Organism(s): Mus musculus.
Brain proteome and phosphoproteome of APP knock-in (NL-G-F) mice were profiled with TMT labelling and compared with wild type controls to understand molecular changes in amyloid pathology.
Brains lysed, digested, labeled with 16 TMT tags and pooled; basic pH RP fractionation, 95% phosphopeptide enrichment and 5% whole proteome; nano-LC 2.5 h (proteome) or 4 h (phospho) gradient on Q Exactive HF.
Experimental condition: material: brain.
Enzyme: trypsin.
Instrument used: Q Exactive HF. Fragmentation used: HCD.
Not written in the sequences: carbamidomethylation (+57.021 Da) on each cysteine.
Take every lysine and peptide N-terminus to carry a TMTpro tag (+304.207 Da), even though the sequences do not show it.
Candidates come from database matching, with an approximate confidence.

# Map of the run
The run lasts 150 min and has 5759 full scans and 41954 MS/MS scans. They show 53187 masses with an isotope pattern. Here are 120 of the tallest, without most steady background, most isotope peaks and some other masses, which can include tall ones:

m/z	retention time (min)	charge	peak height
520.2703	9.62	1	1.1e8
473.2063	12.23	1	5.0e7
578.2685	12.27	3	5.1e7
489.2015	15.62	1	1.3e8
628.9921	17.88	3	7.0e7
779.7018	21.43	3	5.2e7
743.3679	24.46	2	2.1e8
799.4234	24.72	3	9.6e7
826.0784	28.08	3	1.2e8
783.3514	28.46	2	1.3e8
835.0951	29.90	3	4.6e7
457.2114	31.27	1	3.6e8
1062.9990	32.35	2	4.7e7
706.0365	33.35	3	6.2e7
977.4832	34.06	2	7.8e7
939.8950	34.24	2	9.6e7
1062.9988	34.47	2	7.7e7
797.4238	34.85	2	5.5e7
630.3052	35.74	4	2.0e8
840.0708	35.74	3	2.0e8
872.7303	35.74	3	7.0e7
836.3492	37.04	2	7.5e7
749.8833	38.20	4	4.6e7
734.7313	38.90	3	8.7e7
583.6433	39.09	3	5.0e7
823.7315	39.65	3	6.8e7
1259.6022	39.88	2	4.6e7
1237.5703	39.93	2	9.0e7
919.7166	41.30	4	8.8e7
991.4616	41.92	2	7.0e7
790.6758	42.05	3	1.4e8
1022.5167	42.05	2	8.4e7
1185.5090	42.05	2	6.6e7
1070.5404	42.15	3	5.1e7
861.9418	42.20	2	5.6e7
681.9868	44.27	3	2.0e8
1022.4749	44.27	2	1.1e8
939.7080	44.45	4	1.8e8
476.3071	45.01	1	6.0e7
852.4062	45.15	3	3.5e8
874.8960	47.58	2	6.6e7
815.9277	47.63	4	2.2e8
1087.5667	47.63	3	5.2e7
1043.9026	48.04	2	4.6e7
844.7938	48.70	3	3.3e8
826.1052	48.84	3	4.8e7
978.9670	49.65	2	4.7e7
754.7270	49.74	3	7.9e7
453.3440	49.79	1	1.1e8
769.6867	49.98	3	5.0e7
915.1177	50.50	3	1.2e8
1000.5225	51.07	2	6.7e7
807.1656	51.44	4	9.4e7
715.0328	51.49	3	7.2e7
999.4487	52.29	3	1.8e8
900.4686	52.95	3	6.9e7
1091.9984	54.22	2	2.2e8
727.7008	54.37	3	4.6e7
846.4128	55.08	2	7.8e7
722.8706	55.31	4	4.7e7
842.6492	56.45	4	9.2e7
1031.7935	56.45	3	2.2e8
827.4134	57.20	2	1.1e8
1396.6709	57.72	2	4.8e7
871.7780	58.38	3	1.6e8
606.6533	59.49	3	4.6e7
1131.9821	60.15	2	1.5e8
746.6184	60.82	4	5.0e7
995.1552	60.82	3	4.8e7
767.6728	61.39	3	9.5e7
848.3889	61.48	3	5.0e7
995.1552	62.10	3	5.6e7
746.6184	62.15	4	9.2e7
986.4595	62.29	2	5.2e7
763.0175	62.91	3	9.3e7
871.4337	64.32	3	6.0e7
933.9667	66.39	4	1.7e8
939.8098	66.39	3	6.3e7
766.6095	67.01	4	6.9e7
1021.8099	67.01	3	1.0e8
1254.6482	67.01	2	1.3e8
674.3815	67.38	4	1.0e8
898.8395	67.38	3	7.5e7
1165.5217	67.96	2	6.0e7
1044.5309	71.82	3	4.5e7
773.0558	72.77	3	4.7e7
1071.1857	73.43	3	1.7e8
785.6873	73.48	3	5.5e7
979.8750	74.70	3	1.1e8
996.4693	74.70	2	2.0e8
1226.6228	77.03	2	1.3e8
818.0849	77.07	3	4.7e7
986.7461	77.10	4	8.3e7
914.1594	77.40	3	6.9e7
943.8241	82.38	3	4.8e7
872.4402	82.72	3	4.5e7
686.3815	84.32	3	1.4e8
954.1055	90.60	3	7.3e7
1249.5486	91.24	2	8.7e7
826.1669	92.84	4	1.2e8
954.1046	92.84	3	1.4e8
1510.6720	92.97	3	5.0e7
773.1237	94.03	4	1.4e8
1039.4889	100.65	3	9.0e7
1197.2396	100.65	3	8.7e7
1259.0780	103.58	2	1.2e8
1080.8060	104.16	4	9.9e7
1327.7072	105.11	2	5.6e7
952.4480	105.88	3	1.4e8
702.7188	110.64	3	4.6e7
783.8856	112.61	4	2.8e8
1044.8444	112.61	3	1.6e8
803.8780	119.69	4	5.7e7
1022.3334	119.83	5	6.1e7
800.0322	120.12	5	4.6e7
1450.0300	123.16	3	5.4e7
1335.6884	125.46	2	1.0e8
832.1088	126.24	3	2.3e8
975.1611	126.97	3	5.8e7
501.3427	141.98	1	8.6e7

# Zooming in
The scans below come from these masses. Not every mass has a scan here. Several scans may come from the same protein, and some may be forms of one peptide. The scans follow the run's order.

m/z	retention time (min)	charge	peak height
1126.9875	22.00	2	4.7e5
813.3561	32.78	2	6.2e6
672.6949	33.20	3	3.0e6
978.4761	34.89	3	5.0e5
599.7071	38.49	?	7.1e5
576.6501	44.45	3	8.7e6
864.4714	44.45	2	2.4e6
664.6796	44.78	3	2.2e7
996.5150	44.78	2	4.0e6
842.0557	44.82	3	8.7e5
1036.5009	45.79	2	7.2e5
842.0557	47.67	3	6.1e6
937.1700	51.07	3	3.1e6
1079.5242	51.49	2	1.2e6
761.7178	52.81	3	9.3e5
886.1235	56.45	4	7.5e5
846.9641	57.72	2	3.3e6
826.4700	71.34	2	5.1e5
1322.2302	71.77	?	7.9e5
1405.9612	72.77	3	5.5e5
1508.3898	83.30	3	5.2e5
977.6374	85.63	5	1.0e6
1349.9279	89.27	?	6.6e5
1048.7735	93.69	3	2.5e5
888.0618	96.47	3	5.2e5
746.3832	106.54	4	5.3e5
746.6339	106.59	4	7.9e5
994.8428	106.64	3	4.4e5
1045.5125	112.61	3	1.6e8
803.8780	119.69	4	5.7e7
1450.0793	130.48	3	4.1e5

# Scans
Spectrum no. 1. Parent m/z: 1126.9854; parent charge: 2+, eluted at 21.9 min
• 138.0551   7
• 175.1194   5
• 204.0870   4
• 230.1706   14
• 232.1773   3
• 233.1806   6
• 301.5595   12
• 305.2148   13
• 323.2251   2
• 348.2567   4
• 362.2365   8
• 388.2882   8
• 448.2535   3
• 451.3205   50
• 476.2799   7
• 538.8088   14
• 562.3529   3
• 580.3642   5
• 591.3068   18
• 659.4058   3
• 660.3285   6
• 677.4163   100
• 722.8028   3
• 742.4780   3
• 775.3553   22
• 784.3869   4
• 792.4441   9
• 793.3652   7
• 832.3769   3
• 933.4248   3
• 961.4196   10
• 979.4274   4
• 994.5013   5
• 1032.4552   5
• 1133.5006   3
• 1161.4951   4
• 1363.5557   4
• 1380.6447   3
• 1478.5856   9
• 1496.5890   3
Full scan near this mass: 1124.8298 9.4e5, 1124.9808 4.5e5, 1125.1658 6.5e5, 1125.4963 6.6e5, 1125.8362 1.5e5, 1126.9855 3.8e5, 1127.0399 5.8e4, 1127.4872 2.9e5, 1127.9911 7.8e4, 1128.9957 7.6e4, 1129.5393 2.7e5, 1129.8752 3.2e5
Peak labels:
305.2148	whole tag
362.2365	b1
451.3205	y1
476.2799	b2
562.3529	y2-H2O
580.3642	y2
591.3068	b3
659.4058	y3-H2O
660.3285	b4-H3PO4
677.4163	y3
775.3553	b5-H3PO4
792.4441	y4
832.3769	b6-H3PO4
961.4196	b7-H3PO4
994.5013	y6
1032.4552	b8-H3PO4
1161.4951	b9-H3PO4
1363.5557	b11-H3PO4
1380.6447	y10
1478.5856	b12-H3PO4
Putative peptide: GNDS[Phospho]DGEAESDDPEK - firm, 99%

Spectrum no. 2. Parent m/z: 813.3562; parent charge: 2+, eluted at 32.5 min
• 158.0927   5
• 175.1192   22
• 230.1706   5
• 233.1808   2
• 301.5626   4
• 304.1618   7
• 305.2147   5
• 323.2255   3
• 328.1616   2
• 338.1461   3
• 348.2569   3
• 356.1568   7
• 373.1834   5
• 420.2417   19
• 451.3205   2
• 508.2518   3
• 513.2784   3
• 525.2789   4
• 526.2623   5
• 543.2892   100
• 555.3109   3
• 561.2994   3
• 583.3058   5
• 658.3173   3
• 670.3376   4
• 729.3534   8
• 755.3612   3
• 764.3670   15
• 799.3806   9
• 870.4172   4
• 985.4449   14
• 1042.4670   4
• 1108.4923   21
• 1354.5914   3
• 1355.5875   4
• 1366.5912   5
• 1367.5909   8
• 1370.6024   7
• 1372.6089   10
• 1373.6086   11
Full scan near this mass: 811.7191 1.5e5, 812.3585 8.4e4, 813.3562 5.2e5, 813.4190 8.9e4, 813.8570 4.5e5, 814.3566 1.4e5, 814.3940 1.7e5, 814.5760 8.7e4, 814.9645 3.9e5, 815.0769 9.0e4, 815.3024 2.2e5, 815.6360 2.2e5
Peak labels:
158.0927	y1-NH3
175.1192	y1
304.1618	y2
305.2147	whole tag
373.1834	y3-H3PO4
420.2417	b1
543.2892	y5-H3PO4
555.3109	a2
583.3058	b2
658.3173	y6-H3PO4
670.3376	b3
729.3534	y7-H3PO4
764.3670	precursor-H3PO4++
799.3806	b4
870.4172	b5
985.4449	b6
1042.4670	b7
1108.4923	y10-H3PO4
Putative peptide: DYSEADGLS[Phospho]ER - firm, 99%

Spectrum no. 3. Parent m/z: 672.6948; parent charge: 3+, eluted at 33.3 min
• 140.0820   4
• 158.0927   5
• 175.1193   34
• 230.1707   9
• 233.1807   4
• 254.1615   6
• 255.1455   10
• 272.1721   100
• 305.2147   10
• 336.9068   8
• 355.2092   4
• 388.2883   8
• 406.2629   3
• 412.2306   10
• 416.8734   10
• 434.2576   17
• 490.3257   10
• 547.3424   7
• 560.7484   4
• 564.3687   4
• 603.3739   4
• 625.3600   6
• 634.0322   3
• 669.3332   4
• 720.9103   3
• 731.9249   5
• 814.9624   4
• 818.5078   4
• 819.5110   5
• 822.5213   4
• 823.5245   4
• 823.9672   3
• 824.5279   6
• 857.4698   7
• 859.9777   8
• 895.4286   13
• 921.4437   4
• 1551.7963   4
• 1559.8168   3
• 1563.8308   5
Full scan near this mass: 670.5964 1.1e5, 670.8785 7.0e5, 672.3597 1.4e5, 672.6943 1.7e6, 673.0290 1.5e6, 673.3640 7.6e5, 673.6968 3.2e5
Peak labels:
158.0927	y1-NH3
175.1193	y1
254.1615	y2-H2O
255.1455	y2-NH3
272.1721	y2
305.2147	whole tag
355.2092	y3-H3PO4
406.2629	a1
434.2576	b1
490.3257	b3++
547.3424	b2
603.3739	b5++
731.9249	b7++
823.9672	b9-H3PO4++
Putative peptide: ELKPEQETT[Phospho]PR - firm, 98%

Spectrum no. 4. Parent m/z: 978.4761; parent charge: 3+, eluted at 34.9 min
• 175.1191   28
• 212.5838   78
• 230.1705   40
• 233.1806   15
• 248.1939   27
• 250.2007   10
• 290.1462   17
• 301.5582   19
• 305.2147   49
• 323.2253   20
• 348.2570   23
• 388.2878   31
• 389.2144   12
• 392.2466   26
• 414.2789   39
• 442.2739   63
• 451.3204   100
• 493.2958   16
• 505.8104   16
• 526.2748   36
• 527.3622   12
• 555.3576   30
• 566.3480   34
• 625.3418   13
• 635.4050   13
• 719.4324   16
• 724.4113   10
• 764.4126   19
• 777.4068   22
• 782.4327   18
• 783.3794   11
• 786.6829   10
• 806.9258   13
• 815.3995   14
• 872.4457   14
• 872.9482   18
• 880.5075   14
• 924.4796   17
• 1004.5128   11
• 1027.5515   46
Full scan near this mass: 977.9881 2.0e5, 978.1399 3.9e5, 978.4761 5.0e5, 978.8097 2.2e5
Peak labels:
305.2147	whole tag
414.2789	a1
442.2739	b1
451.3204	y1
527.3622	a2
555.3576	b2
566.3480	y2
764.4126	y4-CH4SO
1027.5515	b6
Putative peptide: HLTQQDTRPAEQS[Phospho]LDM[Oxidation]DDK as its M+1 isotope - tentative, 40% or HLTQQDT[Phospho]RPAEQSLDM[Oxidation]DDK as its M+1 isotope - speculative, 25%
Positional isomers that this scan does not fully resolve.

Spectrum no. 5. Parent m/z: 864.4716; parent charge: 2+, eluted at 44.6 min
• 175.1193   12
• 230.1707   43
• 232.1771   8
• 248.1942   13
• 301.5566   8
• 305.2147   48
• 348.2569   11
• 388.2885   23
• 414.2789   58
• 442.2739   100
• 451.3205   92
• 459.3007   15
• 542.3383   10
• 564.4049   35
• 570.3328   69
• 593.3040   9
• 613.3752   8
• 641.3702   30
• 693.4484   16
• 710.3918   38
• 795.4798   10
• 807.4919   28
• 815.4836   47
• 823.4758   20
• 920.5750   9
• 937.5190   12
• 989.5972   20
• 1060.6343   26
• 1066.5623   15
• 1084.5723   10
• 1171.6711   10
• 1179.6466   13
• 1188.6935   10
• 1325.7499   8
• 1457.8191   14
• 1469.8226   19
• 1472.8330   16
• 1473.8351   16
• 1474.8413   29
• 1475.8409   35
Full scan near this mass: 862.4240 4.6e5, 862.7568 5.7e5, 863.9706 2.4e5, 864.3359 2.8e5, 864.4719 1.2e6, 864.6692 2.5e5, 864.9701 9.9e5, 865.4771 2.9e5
Peak labels:
305.2147	whole tag
414.2789	a1
442.2739	b1
451.3205	y1
542.3383	a2
564.4049	y2
570.3328	b2
613.3752	a3
641.3702	b3
693.4484	y3
710.3918	b4-H3PO4
807.4919	y4
815.4836	precursor-H3PO4++
823.4758	b5-H3PO4
920.5750	y5
937.5190	b6-H3PO4
989.5972	y6-H3PO4
1060.6343	y7-H3PO4
1066.5623	b7-H3PO4
1179.6466	b8-H3PO4
1188.6935	y8-H3PO4
Putative peptide: HQAS[Phospho]INELK - firm, 99%

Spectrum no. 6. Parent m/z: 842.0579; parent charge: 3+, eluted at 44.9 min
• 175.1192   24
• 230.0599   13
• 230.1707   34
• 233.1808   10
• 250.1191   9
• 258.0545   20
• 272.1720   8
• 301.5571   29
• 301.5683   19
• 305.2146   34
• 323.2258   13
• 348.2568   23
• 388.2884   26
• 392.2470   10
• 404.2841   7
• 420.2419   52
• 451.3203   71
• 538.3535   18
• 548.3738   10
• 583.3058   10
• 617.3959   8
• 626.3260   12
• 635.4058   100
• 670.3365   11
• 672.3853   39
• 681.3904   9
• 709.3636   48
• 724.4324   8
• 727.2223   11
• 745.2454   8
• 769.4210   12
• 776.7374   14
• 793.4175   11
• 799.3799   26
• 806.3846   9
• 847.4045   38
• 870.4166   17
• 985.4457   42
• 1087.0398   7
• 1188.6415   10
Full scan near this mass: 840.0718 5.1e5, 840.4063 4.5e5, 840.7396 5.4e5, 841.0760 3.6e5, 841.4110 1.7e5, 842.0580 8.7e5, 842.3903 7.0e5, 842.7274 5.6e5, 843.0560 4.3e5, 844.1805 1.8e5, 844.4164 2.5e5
Relative to scan 2, this peptide measures about 898.45 Da heavier. Recurring here: that scan's b1, b2, b3, b4, b5 and b6.
Peak labels:
305.2146	whole tag
392.2470	a1
420.2419	b1
451.3203	y1
538.3535	y2
583.3058	b2
617.3959	y3-H2O
635.4058	y3
670.3365	b3
799.3799	b4
870.4166	b5
985.4457	b6
Putative peptide: DYSEADGLS[Phospho]ERTT[Phospho]PSK - tentative, 55% or DYSEADGLSERT[Phospho]T[Phospho]PSK - speculative, 35% or DYSEADGLS[Phospho]ERT[Phospho]TPSK - speculative, 10%
Positional isomers that this scan does not fully resolve.

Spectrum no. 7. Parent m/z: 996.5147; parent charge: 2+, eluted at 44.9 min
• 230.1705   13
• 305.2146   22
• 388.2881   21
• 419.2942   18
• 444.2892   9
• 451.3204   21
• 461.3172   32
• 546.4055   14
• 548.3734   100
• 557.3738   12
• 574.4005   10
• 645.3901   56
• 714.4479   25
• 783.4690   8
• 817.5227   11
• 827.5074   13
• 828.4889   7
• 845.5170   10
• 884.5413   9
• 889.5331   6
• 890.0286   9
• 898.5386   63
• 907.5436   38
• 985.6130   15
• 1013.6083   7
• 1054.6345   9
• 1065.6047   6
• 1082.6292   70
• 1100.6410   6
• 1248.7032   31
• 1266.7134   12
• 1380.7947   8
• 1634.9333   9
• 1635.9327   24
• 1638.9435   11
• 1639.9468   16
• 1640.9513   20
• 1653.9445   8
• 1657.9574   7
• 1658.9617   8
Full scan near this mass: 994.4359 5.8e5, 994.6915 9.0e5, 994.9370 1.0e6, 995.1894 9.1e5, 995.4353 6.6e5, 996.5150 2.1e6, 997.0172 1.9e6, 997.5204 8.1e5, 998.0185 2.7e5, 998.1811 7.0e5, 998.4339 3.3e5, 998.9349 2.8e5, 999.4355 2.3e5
Peak labels:
305.2146	whole tag
451.3204	y1
461.3172	b1
546.4055	a2
548.3734	y2
557.3738	b2-NH3
574.4005	b2
714.4479	y4-H3PO4
817.5227	a5
827.5074	b5-H2O
828.4889	b5-NH3
845.5170	b5
985.6130	a7
1013.6083	b7
1082.6292	b8-H3PO4
Putative peptide: RLPSSPAS[Phospho]PS[Phospho]PK - firm, 99%

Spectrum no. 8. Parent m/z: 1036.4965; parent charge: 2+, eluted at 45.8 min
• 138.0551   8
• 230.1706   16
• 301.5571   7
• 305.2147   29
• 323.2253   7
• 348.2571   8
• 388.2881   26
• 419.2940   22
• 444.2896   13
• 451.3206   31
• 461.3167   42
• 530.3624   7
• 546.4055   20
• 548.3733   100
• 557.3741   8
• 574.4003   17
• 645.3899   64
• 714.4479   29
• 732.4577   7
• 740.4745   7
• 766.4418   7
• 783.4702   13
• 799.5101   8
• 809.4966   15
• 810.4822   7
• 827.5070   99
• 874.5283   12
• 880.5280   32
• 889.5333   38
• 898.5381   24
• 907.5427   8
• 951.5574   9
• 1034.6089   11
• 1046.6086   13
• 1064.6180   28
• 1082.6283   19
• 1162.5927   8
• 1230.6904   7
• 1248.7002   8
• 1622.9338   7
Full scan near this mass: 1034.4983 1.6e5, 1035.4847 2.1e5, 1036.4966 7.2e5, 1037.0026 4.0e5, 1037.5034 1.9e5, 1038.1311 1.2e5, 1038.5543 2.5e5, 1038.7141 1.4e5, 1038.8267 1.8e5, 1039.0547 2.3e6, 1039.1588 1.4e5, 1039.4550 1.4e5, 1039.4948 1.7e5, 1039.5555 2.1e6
Compared with scan 7, this peptide measures about 79.96 Da heavier. The peaks in common include scan 7's b1, b2, y1 and y2.
Peak labels:
305.2147	whole tag
451.3206	y1
461.3167	b1
530.3624	y2-H2O
546.4055	a2
548.3733	y2
557.3741	b2-NH3
574.4003	b2
714.4479	y4-H3PO4
740.4745	b4-H2O
827.5070	b5-H3PO4
1162.5927	b8-H3PO4
Putative peptide: RLPSS[Phospho]PAS[Phospho]PS[Phospho]PK - fair, 65% or RLPS[Phospho]SPAS[Phospho]PS[Phospho]PK - speculative, 30%
Positional isomers that this scan does not fully resolve.

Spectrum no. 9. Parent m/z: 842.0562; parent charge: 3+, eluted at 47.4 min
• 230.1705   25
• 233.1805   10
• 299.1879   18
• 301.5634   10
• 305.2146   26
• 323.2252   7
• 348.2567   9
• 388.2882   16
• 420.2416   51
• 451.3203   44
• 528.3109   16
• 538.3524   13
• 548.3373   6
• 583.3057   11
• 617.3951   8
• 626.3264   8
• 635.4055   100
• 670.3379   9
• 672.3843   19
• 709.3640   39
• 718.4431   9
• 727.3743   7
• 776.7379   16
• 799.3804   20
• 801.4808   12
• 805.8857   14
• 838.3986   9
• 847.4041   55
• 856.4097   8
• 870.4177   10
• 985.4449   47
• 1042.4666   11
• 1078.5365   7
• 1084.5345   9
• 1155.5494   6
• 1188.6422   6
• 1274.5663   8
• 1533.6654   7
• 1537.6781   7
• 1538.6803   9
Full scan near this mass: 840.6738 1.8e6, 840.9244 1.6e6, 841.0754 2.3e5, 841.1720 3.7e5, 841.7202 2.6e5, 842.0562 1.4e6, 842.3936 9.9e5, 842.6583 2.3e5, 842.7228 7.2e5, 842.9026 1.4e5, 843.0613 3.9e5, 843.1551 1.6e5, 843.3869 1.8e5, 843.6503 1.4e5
Relative to scan 2, this peptide measures about 898.45 Da heavier. Shared peaks include that scan's b1, b2, b3, b4, b5, b6 and b7.
Peak labels:
305.2146	whole tag
420.2416	b1
451.3203	y1
538.3524	y2
583.3057	b2
617.3951	y3-H2O
635.4055	y3
670.3379	b3
718.4431	y4-H3PO4
799.3804	b4
805.8857	b12-H3PO4++
870.4177	b5
985.4449	b6
1042.4666	b7
1155.5494	b8
Putative peptide: DYSEADGLSERT[Phospho]T[Phospho]PSK - tentative, 60% or DYSEADGLS[Phospho]ERTT[Phospho]PSK - speculative, 35%
Positional isomers that this scan does not fully resolve.

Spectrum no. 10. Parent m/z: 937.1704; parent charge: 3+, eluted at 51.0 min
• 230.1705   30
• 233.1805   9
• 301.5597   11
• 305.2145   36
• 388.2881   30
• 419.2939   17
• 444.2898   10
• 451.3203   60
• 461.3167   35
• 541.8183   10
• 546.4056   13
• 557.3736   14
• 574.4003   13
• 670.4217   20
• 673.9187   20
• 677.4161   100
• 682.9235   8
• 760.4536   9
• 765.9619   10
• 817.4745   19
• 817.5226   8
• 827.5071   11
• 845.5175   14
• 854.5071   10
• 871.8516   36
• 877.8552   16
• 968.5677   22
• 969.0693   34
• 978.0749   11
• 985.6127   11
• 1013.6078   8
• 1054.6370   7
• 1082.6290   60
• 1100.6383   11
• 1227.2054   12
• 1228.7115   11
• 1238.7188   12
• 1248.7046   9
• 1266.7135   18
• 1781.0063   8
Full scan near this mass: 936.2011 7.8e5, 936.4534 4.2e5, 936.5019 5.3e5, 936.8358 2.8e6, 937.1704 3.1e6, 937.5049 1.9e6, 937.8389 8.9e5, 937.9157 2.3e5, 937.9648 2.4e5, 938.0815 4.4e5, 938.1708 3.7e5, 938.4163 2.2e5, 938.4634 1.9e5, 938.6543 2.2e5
Peak labels:
305.2145	whole tag
451.3203	y1
461.3167	b1
541.8183	b8-H3PO4++
546.4056	a2
557.3736	b2-NH3
574.4003	b2
673.9187	y7-H3PO4++
677.4161	y3
760.4536	y4-H3PO4
765.9619	y9-H3PO4++
817.4745	y5-H3PO4
817.5226	a5
827.5071	b5-H2O
845.5175	b5
985.6127	a7
1013.6078	b7
1082.6290	b8-H3PO4
1266.7135	b10-H3PO4
Putative peptide: RLPSSPAS[Phospho]PSPKGT[Phospho]PEK as its M+1 isotope - good, 95%

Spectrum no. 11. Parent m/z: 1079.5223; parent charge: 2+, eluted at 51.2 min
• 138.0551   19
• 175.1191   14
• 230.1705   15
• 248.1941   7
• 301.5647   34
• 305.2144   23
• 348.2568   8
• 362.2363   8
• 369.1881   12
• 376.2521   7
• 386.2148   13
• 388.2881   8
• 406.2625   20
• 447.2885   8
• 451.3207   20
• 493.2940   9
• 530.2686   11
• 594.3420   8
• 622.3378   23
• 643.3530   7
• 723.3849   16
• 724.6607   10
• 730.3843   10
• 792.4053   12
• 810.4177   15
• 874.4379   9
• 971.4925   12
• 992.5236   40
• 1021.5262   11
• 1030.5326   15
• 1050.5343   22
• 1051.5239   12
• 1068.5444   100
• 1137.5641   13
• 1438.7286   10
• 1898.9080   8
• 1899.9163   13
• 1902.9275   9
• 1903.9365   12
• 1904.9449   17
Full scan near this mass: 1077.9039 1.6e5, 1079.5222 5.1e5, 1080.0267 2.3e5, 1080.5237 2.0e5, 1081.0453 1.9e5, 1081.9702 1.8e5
Peak labels:
175.1191	y1
305.2144	whole tag
369.1881	y3-NH3
386.2148	y3
406.2625	b1
493.2940	b2
530.2686	y5
594.3420	a3
622.3378	b3
643.3530	y6
723.3849	b4
730.3843	y7
792.4053	b5-H2O
810.4177	b5
874.4379	y9
971.4925	y10
992.5236	b7-H3PO4
1030.5326	precursor-H3PO4++
1050.5343	y11-H2O
1051.5239	y11-NH3
1068.5444	y11
1137.5641	y12-H3PO4
1438.7286	y15-H3PO4
Putative peptide: TSETSIS[Phospho]PPGSSIGSPNR - firm, 99%

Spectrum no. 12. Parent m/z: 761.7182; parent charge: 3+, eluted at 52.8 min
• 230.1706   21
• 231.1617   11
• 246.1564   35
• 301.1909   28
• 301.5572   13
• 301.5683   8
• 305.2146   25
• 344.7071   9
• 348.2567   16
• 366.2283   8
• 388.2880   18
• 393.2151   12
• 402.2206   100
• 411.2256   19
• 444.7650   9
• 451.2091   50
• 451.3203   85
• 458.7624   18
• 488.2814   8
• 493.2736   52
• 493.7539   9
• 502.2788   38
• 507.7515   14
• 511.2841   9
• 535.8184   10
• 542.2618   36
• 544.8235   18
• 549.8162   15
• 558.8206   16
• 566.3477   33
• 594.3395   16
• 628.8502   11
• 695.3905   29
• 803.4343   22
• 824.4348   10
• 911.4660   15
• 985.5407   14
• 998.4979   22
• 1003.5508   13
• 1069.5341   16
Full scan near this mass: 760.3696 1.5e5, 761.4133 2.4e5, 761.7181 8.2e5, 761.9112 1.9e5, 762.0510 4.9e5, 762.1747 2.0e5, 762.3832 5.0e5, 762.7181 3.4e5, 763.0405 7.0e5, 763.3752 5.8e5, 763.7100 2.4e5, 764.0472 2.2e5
Peak labels:
231.1617	b1++
301.1909	b3-H3PO4++
305.2146	whole tag
344.7071	b4-H3PO4++
402.2206	b5-H3PO4++
451.2091	b5++
451.3203	y1
458.7624	b6-H3PO4++
502.2788	b7-H3PO4++
507.7515	b6++
542.2618	b7-H2O++
558.8206	b8-H3PO4++
566.3477	y2
594.3395	b9-H3PO4++
695.3905	y3
803.4343	b5-H3PO4
824.4348	y4
911.4660	y5
998.4979	y6
1003.5508	b7-H3PO4
1069.5341	y7
Putative peptide: RAS[Phospho]SDLSIASSEEDK - good, 85% or RASS[Phospho]DLSIASSEEDK - speculative, 10%
Positional isomers that this scan does not fully resolve.

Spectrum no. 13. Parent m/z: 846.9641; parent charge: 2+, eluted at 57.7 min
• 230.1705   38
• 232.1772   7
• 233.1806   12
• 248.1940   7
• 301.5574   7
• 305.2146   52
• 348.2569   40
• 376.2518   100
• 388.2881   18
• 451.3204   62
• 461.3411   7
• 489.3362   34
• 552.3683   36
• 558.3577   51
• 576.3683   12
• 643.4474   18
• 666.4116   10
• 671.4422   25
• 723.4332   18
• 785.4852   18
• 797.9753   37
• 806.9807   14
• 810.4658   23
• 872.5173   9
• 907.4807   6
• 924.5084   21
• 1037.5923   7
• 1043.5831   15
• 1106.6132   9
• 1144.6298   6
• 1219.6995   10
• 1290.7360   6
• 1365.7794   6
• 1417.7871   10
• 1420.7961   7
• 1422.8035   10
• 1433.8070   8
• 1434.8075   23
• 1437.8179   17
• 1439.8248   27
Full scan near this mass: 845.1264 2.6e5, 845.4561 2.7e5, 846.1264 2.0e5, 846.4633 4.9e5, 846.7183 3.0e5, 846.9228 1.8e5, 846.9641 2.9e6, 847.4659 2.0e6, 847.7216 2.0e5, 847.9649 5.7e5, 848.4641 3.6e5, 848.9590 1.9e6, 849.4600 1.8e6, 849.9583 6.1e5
Peak labels:
305.2146	whole tag
348.2569	a1
376.2518	b1
451.3204	y1
461.3411	a2
489.3362	b2
552.3683	y2
558.3577	b3-H3PO4
666.4116	y3
671.4422	b4-H3PO4
723.4332	y4
785.4852	b5-H3PO4
797.9753	precursor-H3PO4++
810.4658	y5
872.5173	b6-H3PO4
907.4807	y6-NH3
924.5084	y6
1037.5923	y7
1043.5831	b8-H3PO4
1106.6132	y8-H3PO4
1144.6298	b9-H3PO4
1219.6995	y9-H3PO4
Putative peptide: ALS[Phospho]INSGNTK - firm, 99%

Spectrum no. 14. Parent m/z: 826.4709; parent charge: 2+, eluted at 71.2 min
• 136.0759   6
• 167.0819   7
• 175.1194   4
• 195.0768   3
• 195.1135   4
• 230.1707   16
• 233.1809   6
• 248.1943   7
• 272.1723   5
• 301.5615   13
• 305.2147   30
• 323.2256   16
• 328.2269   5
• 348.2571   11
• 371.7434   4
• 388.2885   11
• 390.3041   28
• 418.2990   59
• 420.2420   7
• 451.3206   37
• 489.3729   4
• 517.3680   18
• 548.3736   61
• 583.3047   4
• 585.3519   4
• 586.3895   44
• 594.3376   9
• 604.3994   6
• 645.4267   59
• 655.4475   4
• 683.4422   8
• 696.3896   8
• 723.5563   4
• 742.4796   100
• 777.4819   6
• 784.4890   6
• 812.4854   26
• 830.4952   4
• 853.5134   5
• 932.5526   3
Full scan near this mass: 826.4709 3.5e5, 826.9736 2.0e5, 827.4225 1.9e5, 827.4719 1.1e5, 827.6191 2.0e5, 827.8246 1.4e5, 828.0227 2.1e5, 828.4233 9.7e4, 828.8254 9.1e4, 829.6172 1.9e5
Peak labels:
195.1135	int PP
305.2147	whole tag
371.7434	y4++
390.3041	a1
418.2990	b1
451.3206	y1
489.3729	a2
517.3680	b2
548.3736	y2
586.3895	b3-H3PO4
645.4267	y3
683.4422	b4-H3PO4
742.4796	y4
777.4819	precursor-H3PO4++
812.4854	b5-H3PO4
853.5134	y5-H2O
Putative peptide: LVS[Phospho]PEPPPK - firm, 99%

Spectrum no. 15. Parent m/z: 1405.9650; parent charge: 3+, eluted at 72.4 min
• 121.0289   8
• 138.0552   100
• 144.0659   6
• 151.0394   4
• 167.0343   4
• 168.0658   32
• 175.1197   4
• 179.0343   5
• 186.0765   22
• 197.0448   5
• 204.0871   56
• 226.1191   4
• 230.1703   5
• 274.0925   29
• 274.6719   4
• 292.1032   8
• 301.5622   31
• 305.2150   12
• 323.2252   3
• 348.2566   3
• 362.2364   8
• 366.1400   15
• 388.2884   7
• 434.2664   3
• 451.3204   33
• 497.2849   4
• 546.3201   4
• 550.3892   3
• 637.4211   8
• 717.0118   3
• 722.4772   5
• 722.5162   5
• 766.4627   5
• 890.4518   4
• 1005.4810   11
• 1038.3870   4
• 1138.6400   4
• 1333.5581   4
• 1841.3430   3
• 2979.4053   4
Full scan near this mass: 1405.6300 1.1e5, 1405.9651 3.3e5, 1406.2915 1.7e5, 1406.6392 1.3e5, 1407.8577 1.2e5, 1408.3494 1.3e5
Peak labels:
305.2150	whole tag
362.2364	b1
451.3204	y1
546.3201	b3
550.3892	y2
637.4211	y3
766.4627	y4
890.4518	b6
1005.4810	b7
1138.6400	y7
Putative peptide: GPSSQEDESGGLEDSPDRGACST[Phospho]PEM[Oxidation]PQFESVK as its M+1 isotope - speculative, 30% or GPSSQEDESGGLEDS[Phospho]PDRGACSTPEM[Oxidation]PQFESVK as its M+1 isotope - speculative, 30% or GPSSQEDES[Phospho]GGLEDSPDRGACSTPEM[Oxidation]PQFESVK as its M+1 isotope - speculative, 15% or GPSSQEDESGGLEDSPDRGACS[Phospho]TPEM[Oxidation]PQFESVK as its M+1 isotope - speculative, 10%
Positional isomers that this scan does not fully resolve.

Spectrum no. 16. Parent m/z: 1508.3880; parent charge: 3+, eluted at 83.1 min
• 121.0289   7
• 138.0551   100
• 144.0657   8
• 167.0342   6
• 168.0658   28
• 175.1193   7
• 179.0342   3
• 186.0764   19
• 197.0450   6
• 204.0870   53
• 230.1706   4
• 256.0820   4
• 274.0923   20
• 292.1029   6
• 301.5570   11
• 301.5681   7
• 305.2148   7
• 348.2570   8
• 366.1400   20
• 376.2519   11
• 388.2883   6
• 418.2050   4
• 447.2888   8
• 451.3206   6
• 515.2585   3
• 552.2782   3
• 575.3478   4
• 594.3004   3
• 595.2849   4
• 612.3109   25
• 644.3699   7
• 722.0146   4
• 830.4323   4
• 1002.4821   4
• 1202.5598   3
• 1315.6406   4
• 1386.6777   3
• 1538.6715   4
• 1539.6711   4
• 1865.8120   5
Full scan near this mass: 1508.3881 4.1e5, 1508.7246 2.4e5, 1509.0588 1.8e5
Peak labels:
175.1193	y1
305.2148	whole tag
348.2570	a1
376.2519	b1
418.2050	y4
447.2888	b2
515.2585	y5
575.3478	b3
594.3004	y6-H2O
595.2849	y6-NH3
612.3109	y6
644.3699	b4-H3PO4
830.4323	b6-H3PO4
1002.4821	b8-H3PO4
1202.5598	b10-H3PO4
1315.6406	b11-H3PO4
1386.6777	b12-H3PO4
1538.6715	y16
1539.6711	y16 isotope
1865.8120	y19
Putative peptide: AAQS[Phospho]GEGDEALAPTQTLAEKPTEGPEAGGAEEEPPGGER as its M+1 isotope - good, 90%

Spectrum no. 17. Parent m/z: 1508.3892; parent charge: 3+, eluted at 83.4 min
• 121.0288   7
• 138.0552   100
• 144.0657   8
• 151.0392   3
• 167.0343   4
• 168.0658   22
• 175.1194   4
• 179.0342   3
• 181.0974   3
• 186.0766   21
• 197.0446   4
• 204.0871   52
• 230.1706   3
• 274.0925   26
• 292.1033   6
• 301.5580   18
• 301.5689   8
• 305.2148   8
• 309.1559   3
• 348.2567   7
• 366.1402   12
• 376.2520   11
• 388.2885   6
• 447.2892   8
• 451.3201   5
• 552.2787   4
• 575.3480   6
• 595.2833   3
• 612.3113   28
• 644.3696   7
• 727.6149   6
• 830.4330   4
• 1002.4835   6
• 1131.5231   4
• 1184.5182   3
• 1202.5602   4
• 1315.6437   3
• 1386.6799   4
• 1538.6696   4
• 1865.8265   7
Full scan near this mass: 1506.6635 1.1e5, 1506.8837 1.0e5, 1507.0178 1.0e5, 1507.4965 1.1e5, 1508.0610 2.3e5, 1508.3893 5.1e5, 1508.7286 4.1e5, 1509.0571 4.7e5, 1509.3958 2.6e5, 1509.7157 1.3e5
Peak labels:
175.1194	y1
181.0974	y3++
305.2148	whole tag
309.1559	int PPGG
348.2567	a1
376.2520	b1
447.2892	b2
575.3480	b3
595.2833	y6-NH3
612.3113	y6
644.3696	b4-H3PO4
830.4330	b6-H3PO4
1002.4835	b8-H3PO4
1131.5231	b9-H3PO4
1184.5182	y12
1202.5602	b10-H3PO4
1315.6437	b11-H3PO4
1386.6799	b12-H3PO4
1538.6696	y16
1865.8265	y19
Putative peptide: AAQS[Phospho]GEGDEALAPTQTLAEKPTEGPEAGGAEEEPPGGER as its M+1 isotope - good, 90%

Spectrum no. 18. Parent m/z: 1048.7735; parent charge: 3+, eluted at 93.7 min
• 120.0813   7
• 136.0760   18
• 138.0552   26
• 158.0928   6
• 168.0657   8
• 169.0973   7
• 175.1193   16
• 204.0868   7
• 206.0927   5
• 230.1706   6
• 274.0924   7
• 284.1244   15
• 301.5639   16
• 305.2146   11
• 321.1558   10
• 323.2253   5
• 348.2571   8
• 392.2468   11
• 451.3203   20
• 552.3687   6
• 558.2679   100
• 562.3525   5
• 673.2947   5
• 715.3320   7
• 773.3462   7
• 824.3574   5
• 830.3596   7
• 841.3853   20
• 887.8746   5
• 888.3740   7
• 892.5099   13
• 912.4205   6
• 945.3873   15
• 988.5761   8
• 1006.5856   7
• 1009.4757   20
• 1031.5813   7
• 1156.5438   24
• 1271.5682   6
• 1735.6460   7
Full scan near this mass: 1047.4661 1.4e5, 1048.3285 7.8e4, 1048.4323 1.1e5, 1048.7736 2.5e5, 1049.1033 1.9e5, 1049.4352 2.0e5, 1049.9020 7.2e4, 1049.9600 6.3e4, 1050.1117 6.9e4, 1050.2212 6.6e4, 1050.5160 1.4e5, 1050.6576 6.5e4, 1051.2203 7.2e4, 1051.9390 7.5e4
Peak labels:
120.0813	imm. F
136.0760	imm. Y
158.0928	y1-NH3
169.0973	int PA
175.1193	y1
284.1244	int PAD
305.2146	whole tag
321.1558	y2-NH3
392.2468	b1
558.2679	y4
673.2947	y5
715.3320	b9-H3PO4++
824.3574	y7-NH3
830.3596	b11-H3PO4++
841.3853	y7
887.8746	b12-H3PO4++
888.3740	b12-H3PO4++ isotope
912.4205	y8
945.3873	b13-H3PO4++
1009.4757	y9
1156.5438	y10
1271.5682	y11
Putative peptide: SYS[Phospho]RFEEEDDDDDFPAPADGYYR as its M+1 isotope - good, 85% or S[Phospho]YSRFEEEDDDDDFPAPADGYYR as its M+1 isotope - speculative, 5%
Positional isomers that this scan does not fully resolve.

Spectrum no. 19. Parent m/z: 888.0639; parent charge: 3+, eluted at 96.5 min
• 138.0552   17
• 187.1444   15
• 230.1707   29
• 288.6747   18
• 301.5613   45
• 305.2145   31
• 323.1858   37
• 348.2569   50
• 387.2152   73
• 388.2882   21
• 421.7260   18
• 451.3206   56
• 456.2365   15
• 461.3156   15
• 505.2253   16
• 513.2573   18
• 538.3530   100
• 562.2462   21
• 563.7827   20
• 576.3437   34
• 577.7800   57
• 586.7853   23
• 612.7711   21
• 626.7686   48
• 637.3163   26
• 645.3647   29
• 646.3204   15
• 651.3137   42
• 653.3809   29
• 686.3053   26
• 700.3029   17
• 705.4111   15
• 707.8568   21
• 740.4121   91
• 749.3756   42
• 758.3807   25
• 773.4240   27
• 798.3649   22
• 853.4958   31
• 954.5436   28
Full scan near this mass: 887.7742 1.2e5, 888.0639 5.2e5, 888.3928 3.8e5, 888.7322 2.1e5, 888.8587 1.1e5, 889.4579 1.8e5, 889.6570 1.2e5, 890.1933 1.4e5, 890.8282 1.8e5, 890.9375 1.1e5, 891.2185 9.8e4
Peak labels:
288.6747	b2++
305.2145	whole tag
323.1858	b3-H3PO4++
387.2152	b4-H3PO4++
451.3206	y1
461.3156	b1
538.3530	y2
576.3437	b2
645.3647	b3-H3PO4
653.3809	y3
740.4121	y4
773.4240	b4-H3PO4
853.4958	y5
954.5436	y6
Putative peptide: RDS[Phospho]QS[Phospho]S[Phospho]NEFLTISDSK - good, 90% or RDS[Phospho]QSS[Phospho]NEFLT[Phospho]ISDSK - speculative, 5%
Positional isomers that this scan does not fully resolve.

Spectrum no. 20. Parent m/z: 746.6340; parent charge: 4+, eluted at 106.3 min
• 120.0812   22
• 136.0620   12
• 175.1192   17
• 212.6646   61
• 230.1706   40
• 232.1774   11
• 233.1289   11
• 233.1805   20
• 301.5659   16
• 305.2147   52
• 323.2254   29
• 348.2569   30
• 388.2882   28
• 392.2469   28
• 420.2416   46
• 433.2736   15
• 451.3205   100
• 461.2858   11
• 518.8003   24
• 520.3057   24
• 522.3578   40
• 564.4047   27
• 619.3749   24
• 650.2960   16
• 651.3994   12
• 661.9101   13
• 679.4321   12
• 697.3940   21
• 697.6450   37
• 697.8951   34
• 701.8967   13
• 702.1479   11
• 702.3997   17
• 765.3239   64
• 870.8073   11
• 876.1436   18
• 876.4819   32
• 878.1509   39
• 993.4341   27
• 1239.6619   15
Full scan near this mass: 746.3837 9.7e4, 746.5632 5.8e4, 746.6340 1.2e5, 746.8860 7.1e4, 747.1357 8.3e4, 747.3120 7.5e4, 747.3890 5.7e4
Peak labels:
120.0812	imm. F
305.2147	whole tag
392.2469	a1
420.2416	b1
451.3205	y1
461.2858	b3-H3PO4++
518.8003	b4-H3PO4++
564.4047	y2
661.9101	y9++
679.4321	y3
Putative peptide: DKS[Phospho]DS[Phospho]ETEGLVFARDLK as its M+1 isotope - tentative, 45% or DKS[Phospho]DSET[Phospho]EGLVFARDLK as its M+1 isotope - speculative, 35%
Positional isomers that this scan does not fully resolve.

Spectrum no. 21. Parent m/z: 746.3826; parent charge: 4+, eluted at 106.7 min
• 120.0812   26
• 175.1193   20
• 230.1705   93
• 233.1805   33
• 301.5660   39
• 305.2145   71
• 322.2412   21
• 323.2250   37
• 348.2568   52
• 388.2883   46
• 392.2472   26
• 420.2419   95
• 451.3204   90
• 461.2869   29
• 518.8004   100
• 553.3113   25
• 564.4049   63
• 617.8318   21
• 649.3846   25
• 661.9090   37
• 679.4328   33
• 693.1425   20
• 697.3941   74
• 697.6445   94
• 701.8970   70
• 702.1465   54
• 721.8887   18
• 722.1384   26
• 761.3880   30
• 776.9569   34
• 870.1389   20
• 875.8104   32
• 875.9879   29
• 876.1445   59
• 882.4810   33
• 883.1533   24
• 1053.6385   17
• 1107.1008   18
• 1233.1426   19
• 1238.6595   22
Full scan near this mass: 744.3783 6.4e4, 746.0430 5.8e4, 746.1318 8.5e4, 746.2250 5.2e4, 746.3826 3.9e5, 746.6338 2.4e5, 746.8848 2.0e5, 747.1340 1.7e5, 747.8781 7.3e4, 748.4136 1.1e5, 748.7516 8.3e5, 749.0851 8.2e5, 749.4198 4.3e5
Peak labels:
120.0812	imm. F
305.2145	whole tag
392.2472	a1
420.2419	b1
451.3204	y1
461.2869	b3-H3PO4++
518.8004	b4-H3PO4++
564.4049	y2
661.9090	y9++
679.4328	y3
721.8887	precursor-H3PO4++++
722.1384	precursor-H3PO4++++ isotope
776.9569	y11++
875.9879	y13-H3PO4++
1053.6385	y6
1233.1426	y16-H3PO4++
Putative peptide: DKS[Phospho]DS[Phospho]ETEGLVFARDLK - good, 90% or DKS[Phospho]DSET[Phospho]EGLVFARDLK - speculative, 10%
Positional isomers that this scan does not fully resolve.

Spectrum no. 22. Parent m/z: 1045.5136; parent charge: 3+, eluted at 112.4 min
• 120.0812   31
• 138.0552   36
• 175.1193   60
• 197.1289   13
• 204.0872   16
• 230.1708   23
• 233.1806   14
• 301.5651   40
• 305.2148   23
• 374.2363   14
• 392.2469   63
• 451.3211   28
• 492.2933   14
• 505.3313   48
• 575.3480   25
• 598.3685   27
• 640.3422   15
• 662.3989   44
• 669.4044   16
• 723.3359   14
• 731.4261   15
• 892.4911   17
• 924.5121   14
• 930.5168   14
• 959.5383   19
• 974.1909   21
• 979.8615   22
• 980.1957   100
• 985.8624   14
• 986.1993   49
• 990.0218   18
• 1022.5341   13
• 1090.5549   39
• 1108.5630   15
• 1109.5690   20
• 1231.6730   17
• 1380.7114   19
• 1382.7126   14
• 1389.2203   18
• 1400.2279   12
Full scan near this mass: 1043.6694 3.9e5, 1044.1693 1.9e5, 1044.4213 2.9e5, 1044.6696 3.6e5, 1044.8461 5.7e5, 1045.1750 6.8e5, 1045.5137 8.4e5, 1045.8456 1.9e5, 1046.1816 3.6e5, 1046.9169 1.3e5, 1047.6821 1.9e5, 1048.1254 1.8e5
Peak labels:
120.0812	imm. F
175.1193	y1
305.2148	whole tag
392.2469	b1
492.2933	y4
505.3313	b2
662.3989	y6
731.4261	b4
892.4911	y8
959.5383	b6
1090.5549	y10-H3PO4
Putative peptide: SLPELDRDKS[Phospho]DS[Phospho]ETEGLVFAR as its M+2 isotope - good, 90%

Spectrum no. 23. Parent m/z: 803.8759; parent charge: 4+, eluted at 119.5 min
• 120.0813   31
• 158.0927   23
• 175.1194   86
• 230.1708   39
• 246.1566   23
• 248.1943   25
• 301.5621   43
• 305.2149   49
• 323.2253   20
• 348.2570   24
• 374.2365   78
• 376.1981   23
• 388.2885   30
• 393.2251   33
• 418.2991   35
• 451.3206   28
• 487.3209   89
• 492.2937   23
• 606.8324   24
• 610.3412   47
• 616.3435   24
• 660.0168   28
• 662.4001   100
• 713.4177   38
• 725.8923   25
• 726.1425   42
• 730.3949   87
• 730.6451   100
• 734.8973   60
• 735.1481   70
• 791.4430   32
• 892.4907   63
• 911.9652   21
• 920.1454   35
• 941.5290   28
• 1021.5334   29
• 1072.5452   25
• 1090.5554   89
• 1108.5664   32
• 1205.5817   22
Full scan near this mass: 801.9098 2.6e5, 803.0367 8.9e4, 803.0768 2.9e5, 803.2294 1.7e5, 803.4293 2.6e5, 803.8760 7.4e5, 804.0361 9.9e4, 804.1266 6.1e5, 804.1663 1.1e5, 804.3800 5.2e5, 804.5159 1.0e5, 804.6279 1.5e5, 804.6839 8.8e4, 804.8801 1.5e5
Peak labels: -
Putative peptide: not identified

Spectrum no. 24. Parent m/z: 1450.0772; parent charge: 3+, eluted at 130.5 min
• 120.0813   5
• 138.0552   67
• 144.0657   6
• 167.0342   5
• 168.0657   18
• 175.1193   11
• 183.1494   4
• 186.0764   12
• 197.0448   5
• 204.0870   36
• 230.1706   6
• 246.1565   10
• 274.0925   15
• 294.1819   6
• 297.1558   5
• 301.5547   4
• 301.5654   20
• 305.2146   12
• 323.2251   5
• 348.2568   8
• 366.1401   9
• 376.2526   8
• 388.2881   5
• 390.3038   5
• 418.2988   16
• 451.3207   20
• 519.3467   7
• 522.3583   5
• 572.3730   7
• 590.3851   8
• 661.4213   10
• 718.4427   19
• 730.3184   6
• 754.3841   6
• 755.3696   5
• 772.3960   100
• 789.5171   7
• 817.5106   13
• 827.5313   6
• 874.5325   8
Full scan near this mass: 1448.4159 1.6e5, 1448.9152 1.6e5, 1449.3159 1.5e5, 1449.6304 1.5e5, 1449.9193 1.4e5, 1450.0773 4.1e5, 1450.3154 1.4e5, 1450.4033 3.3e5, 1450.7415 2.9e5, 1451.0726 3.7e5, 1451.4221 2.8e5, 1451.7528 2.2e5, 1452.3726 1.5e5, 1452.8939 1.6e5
Peak labels:
120.0813	imm. F
175.1193	y1
246.1565	y2
297.1558	int PAQ
305.2146	whole tag
390.3038	a1
418.2988	b1
519.3467	b2
572.3730	b3-H2O
590.3851	b3
661.4213	b4
718.4427	b5
754.3841	y7-H2O
755.3696	y7-NH3
772.3960	y7
789.5171	a6
817.5106	b6
874.5325	b7
Putative peptide: LTAAGVGPVQGEVLS[Phospho]PASDKGGLQS[Phospho]FLLDPAQTEAR - tentative, 40% or LTAAGVGPVQGEVLS[Phospho]PAS[Phospho]DKGGLQSFLLDPAQTEAR - speculative, 35% or LTAAGVGPVQGEVLSPAS[Phospho]DKGGLQS[Phospho]FLLDPAQTEAR - speculative, 10%
Positional isomers that this scan does not fully resolve.

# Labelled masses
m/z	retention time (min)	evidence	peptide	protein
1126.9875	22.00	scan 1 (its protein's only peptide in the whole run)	GNDS[Phospho]DGEAESDDPEK	Vps4b (rests on one peptide)
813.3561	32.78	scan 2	DYSEADGLS[Phospho]ER	Epb41l1
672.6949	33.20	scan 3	ELKPEQETT[Phospho]PR	Epb41l1
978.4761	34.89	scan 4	HLTQQDTRPAEQS[Phospho]LDM[Oxidation]DDK as its M+1 isotope (only a guess)	Epb41l1, if the peptide is right
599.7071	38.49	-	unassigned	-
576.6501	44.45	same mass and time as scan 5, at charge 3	HQAS[Phospho]INELK	Epb41l1
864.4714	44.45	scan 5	HQAS[Phospho]INELK	Epb41l1
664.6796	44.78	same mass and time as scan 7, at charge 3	RLPSSPAS[Phospho]PS[Phospho]PK	Epb41l1
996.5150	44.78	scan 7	RLPSSPAS[Phospho]PS[Phospho]PK	Epb41l1
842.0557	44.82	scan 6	DYSEADGLS[Phospho]ERTT[Phospho]PSK (site uncertain)	Epb41l1
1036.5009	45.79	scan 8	RLPSS[Phospho]PAS[Phospho]PS[Phospho]PK (site uncertain)	Epb41l1
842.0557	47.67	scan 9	DYSEADGLSERT[Phospho]T[Phospho]PSK (site uncertain)	Epb41l1
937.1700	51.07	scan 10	RLPSSPAS[Phospho]PSPKGT[Phospho]PEK as its M+1 isotope	Epb41l1
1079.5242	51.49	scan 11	TSETSIS[Phospho]PPGSSIGSPNR	Ablim3
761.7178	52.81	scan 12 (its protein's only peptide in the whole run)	RAS[Phospho]SDLSIASSEEDK (site uncertain)	Slk (rests on one peptide)
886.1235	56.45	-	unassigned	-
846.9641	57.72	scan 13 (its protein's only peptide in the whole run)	ALS[Phospho]INSGNTK	Slc4a8 (rests on one peptide)
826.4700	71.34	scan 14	LVS[Phospho]PEPPPK	Epb41l1
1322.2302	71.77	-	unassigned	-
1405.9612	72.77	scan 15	GPSSQEDESGGLEDSPDRGACST[Phospho]PEM[Oxidation]PQFESVK as its M+1 isotope (site uncertain)	Epb41l1
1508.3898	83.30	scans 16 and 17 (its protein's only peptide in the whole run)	AAQS[Phospho]GEGDEALAPTQTLAEKPTEGPEAGGAEEEPPGGER as its M+1 isotope	Slk (rests on one peptide)
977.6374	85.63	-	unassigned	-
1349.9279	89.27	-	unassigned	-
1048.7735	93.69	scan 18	SYS[Phospho]RFEEEDDDDDFPAPADGYYR as its M+1 isotope (site uncertain)	Sv2a
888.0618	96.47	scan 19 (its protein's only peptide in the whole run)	RDS[Phospho]QS[Phospho]S[Phospho]NEFLTISDSK (site uncertain)	Bmp2k (rests on one peptide)
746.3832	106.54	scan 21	DKS[Phospho]DS[Phospho]ETEGLVFARDLK (site uncertain)	Epb41l1
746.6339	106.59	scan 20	DKS[Phospho]DS[Phospho]ETEGLVFARDLK as its M+1 isotope (only a guess)	Epb41l1, if the peptide is right
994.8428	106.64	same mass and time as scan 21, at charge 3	DKS[Phospho]DS[Phospho]ETEGLVFARDLK (site uncertain)	Epb41l1
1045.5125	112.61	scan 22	SLPELDRDKS[Phospho]DS[Phospho]ETEGLVFAR as its M+2 isotope	Epb41l1
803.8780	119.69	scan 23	unassigned	-
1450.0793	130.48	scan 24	LTAAGVGPVQGEVLS[Phospho]PASDKGGLQS[Phospho]FLLDPAQTEAR (site uncertain)	Epb41l1

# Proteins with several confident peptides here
- Scans 2, 3, 5, 6, 7, 8, 9, 10, 14, 15, 21, 22 and 24: 11 peptides of Erythrocyte membrane protein band 4.1 like 1 (Epb41l1, E9PV14). These scans cover residues 67-82, 376-384, 480-490, 506-514, 536-552, 699-734 and 1316-1372 of its 1556 residues. Scans 4 and 20 may belong here too.
- Scans 12, 16 and 17: 2 peptides of STE20-like serine/threonine-protein kinase (Slk, O54988). These scans cover residues 338-352 and 563-601 of its 1233 residues.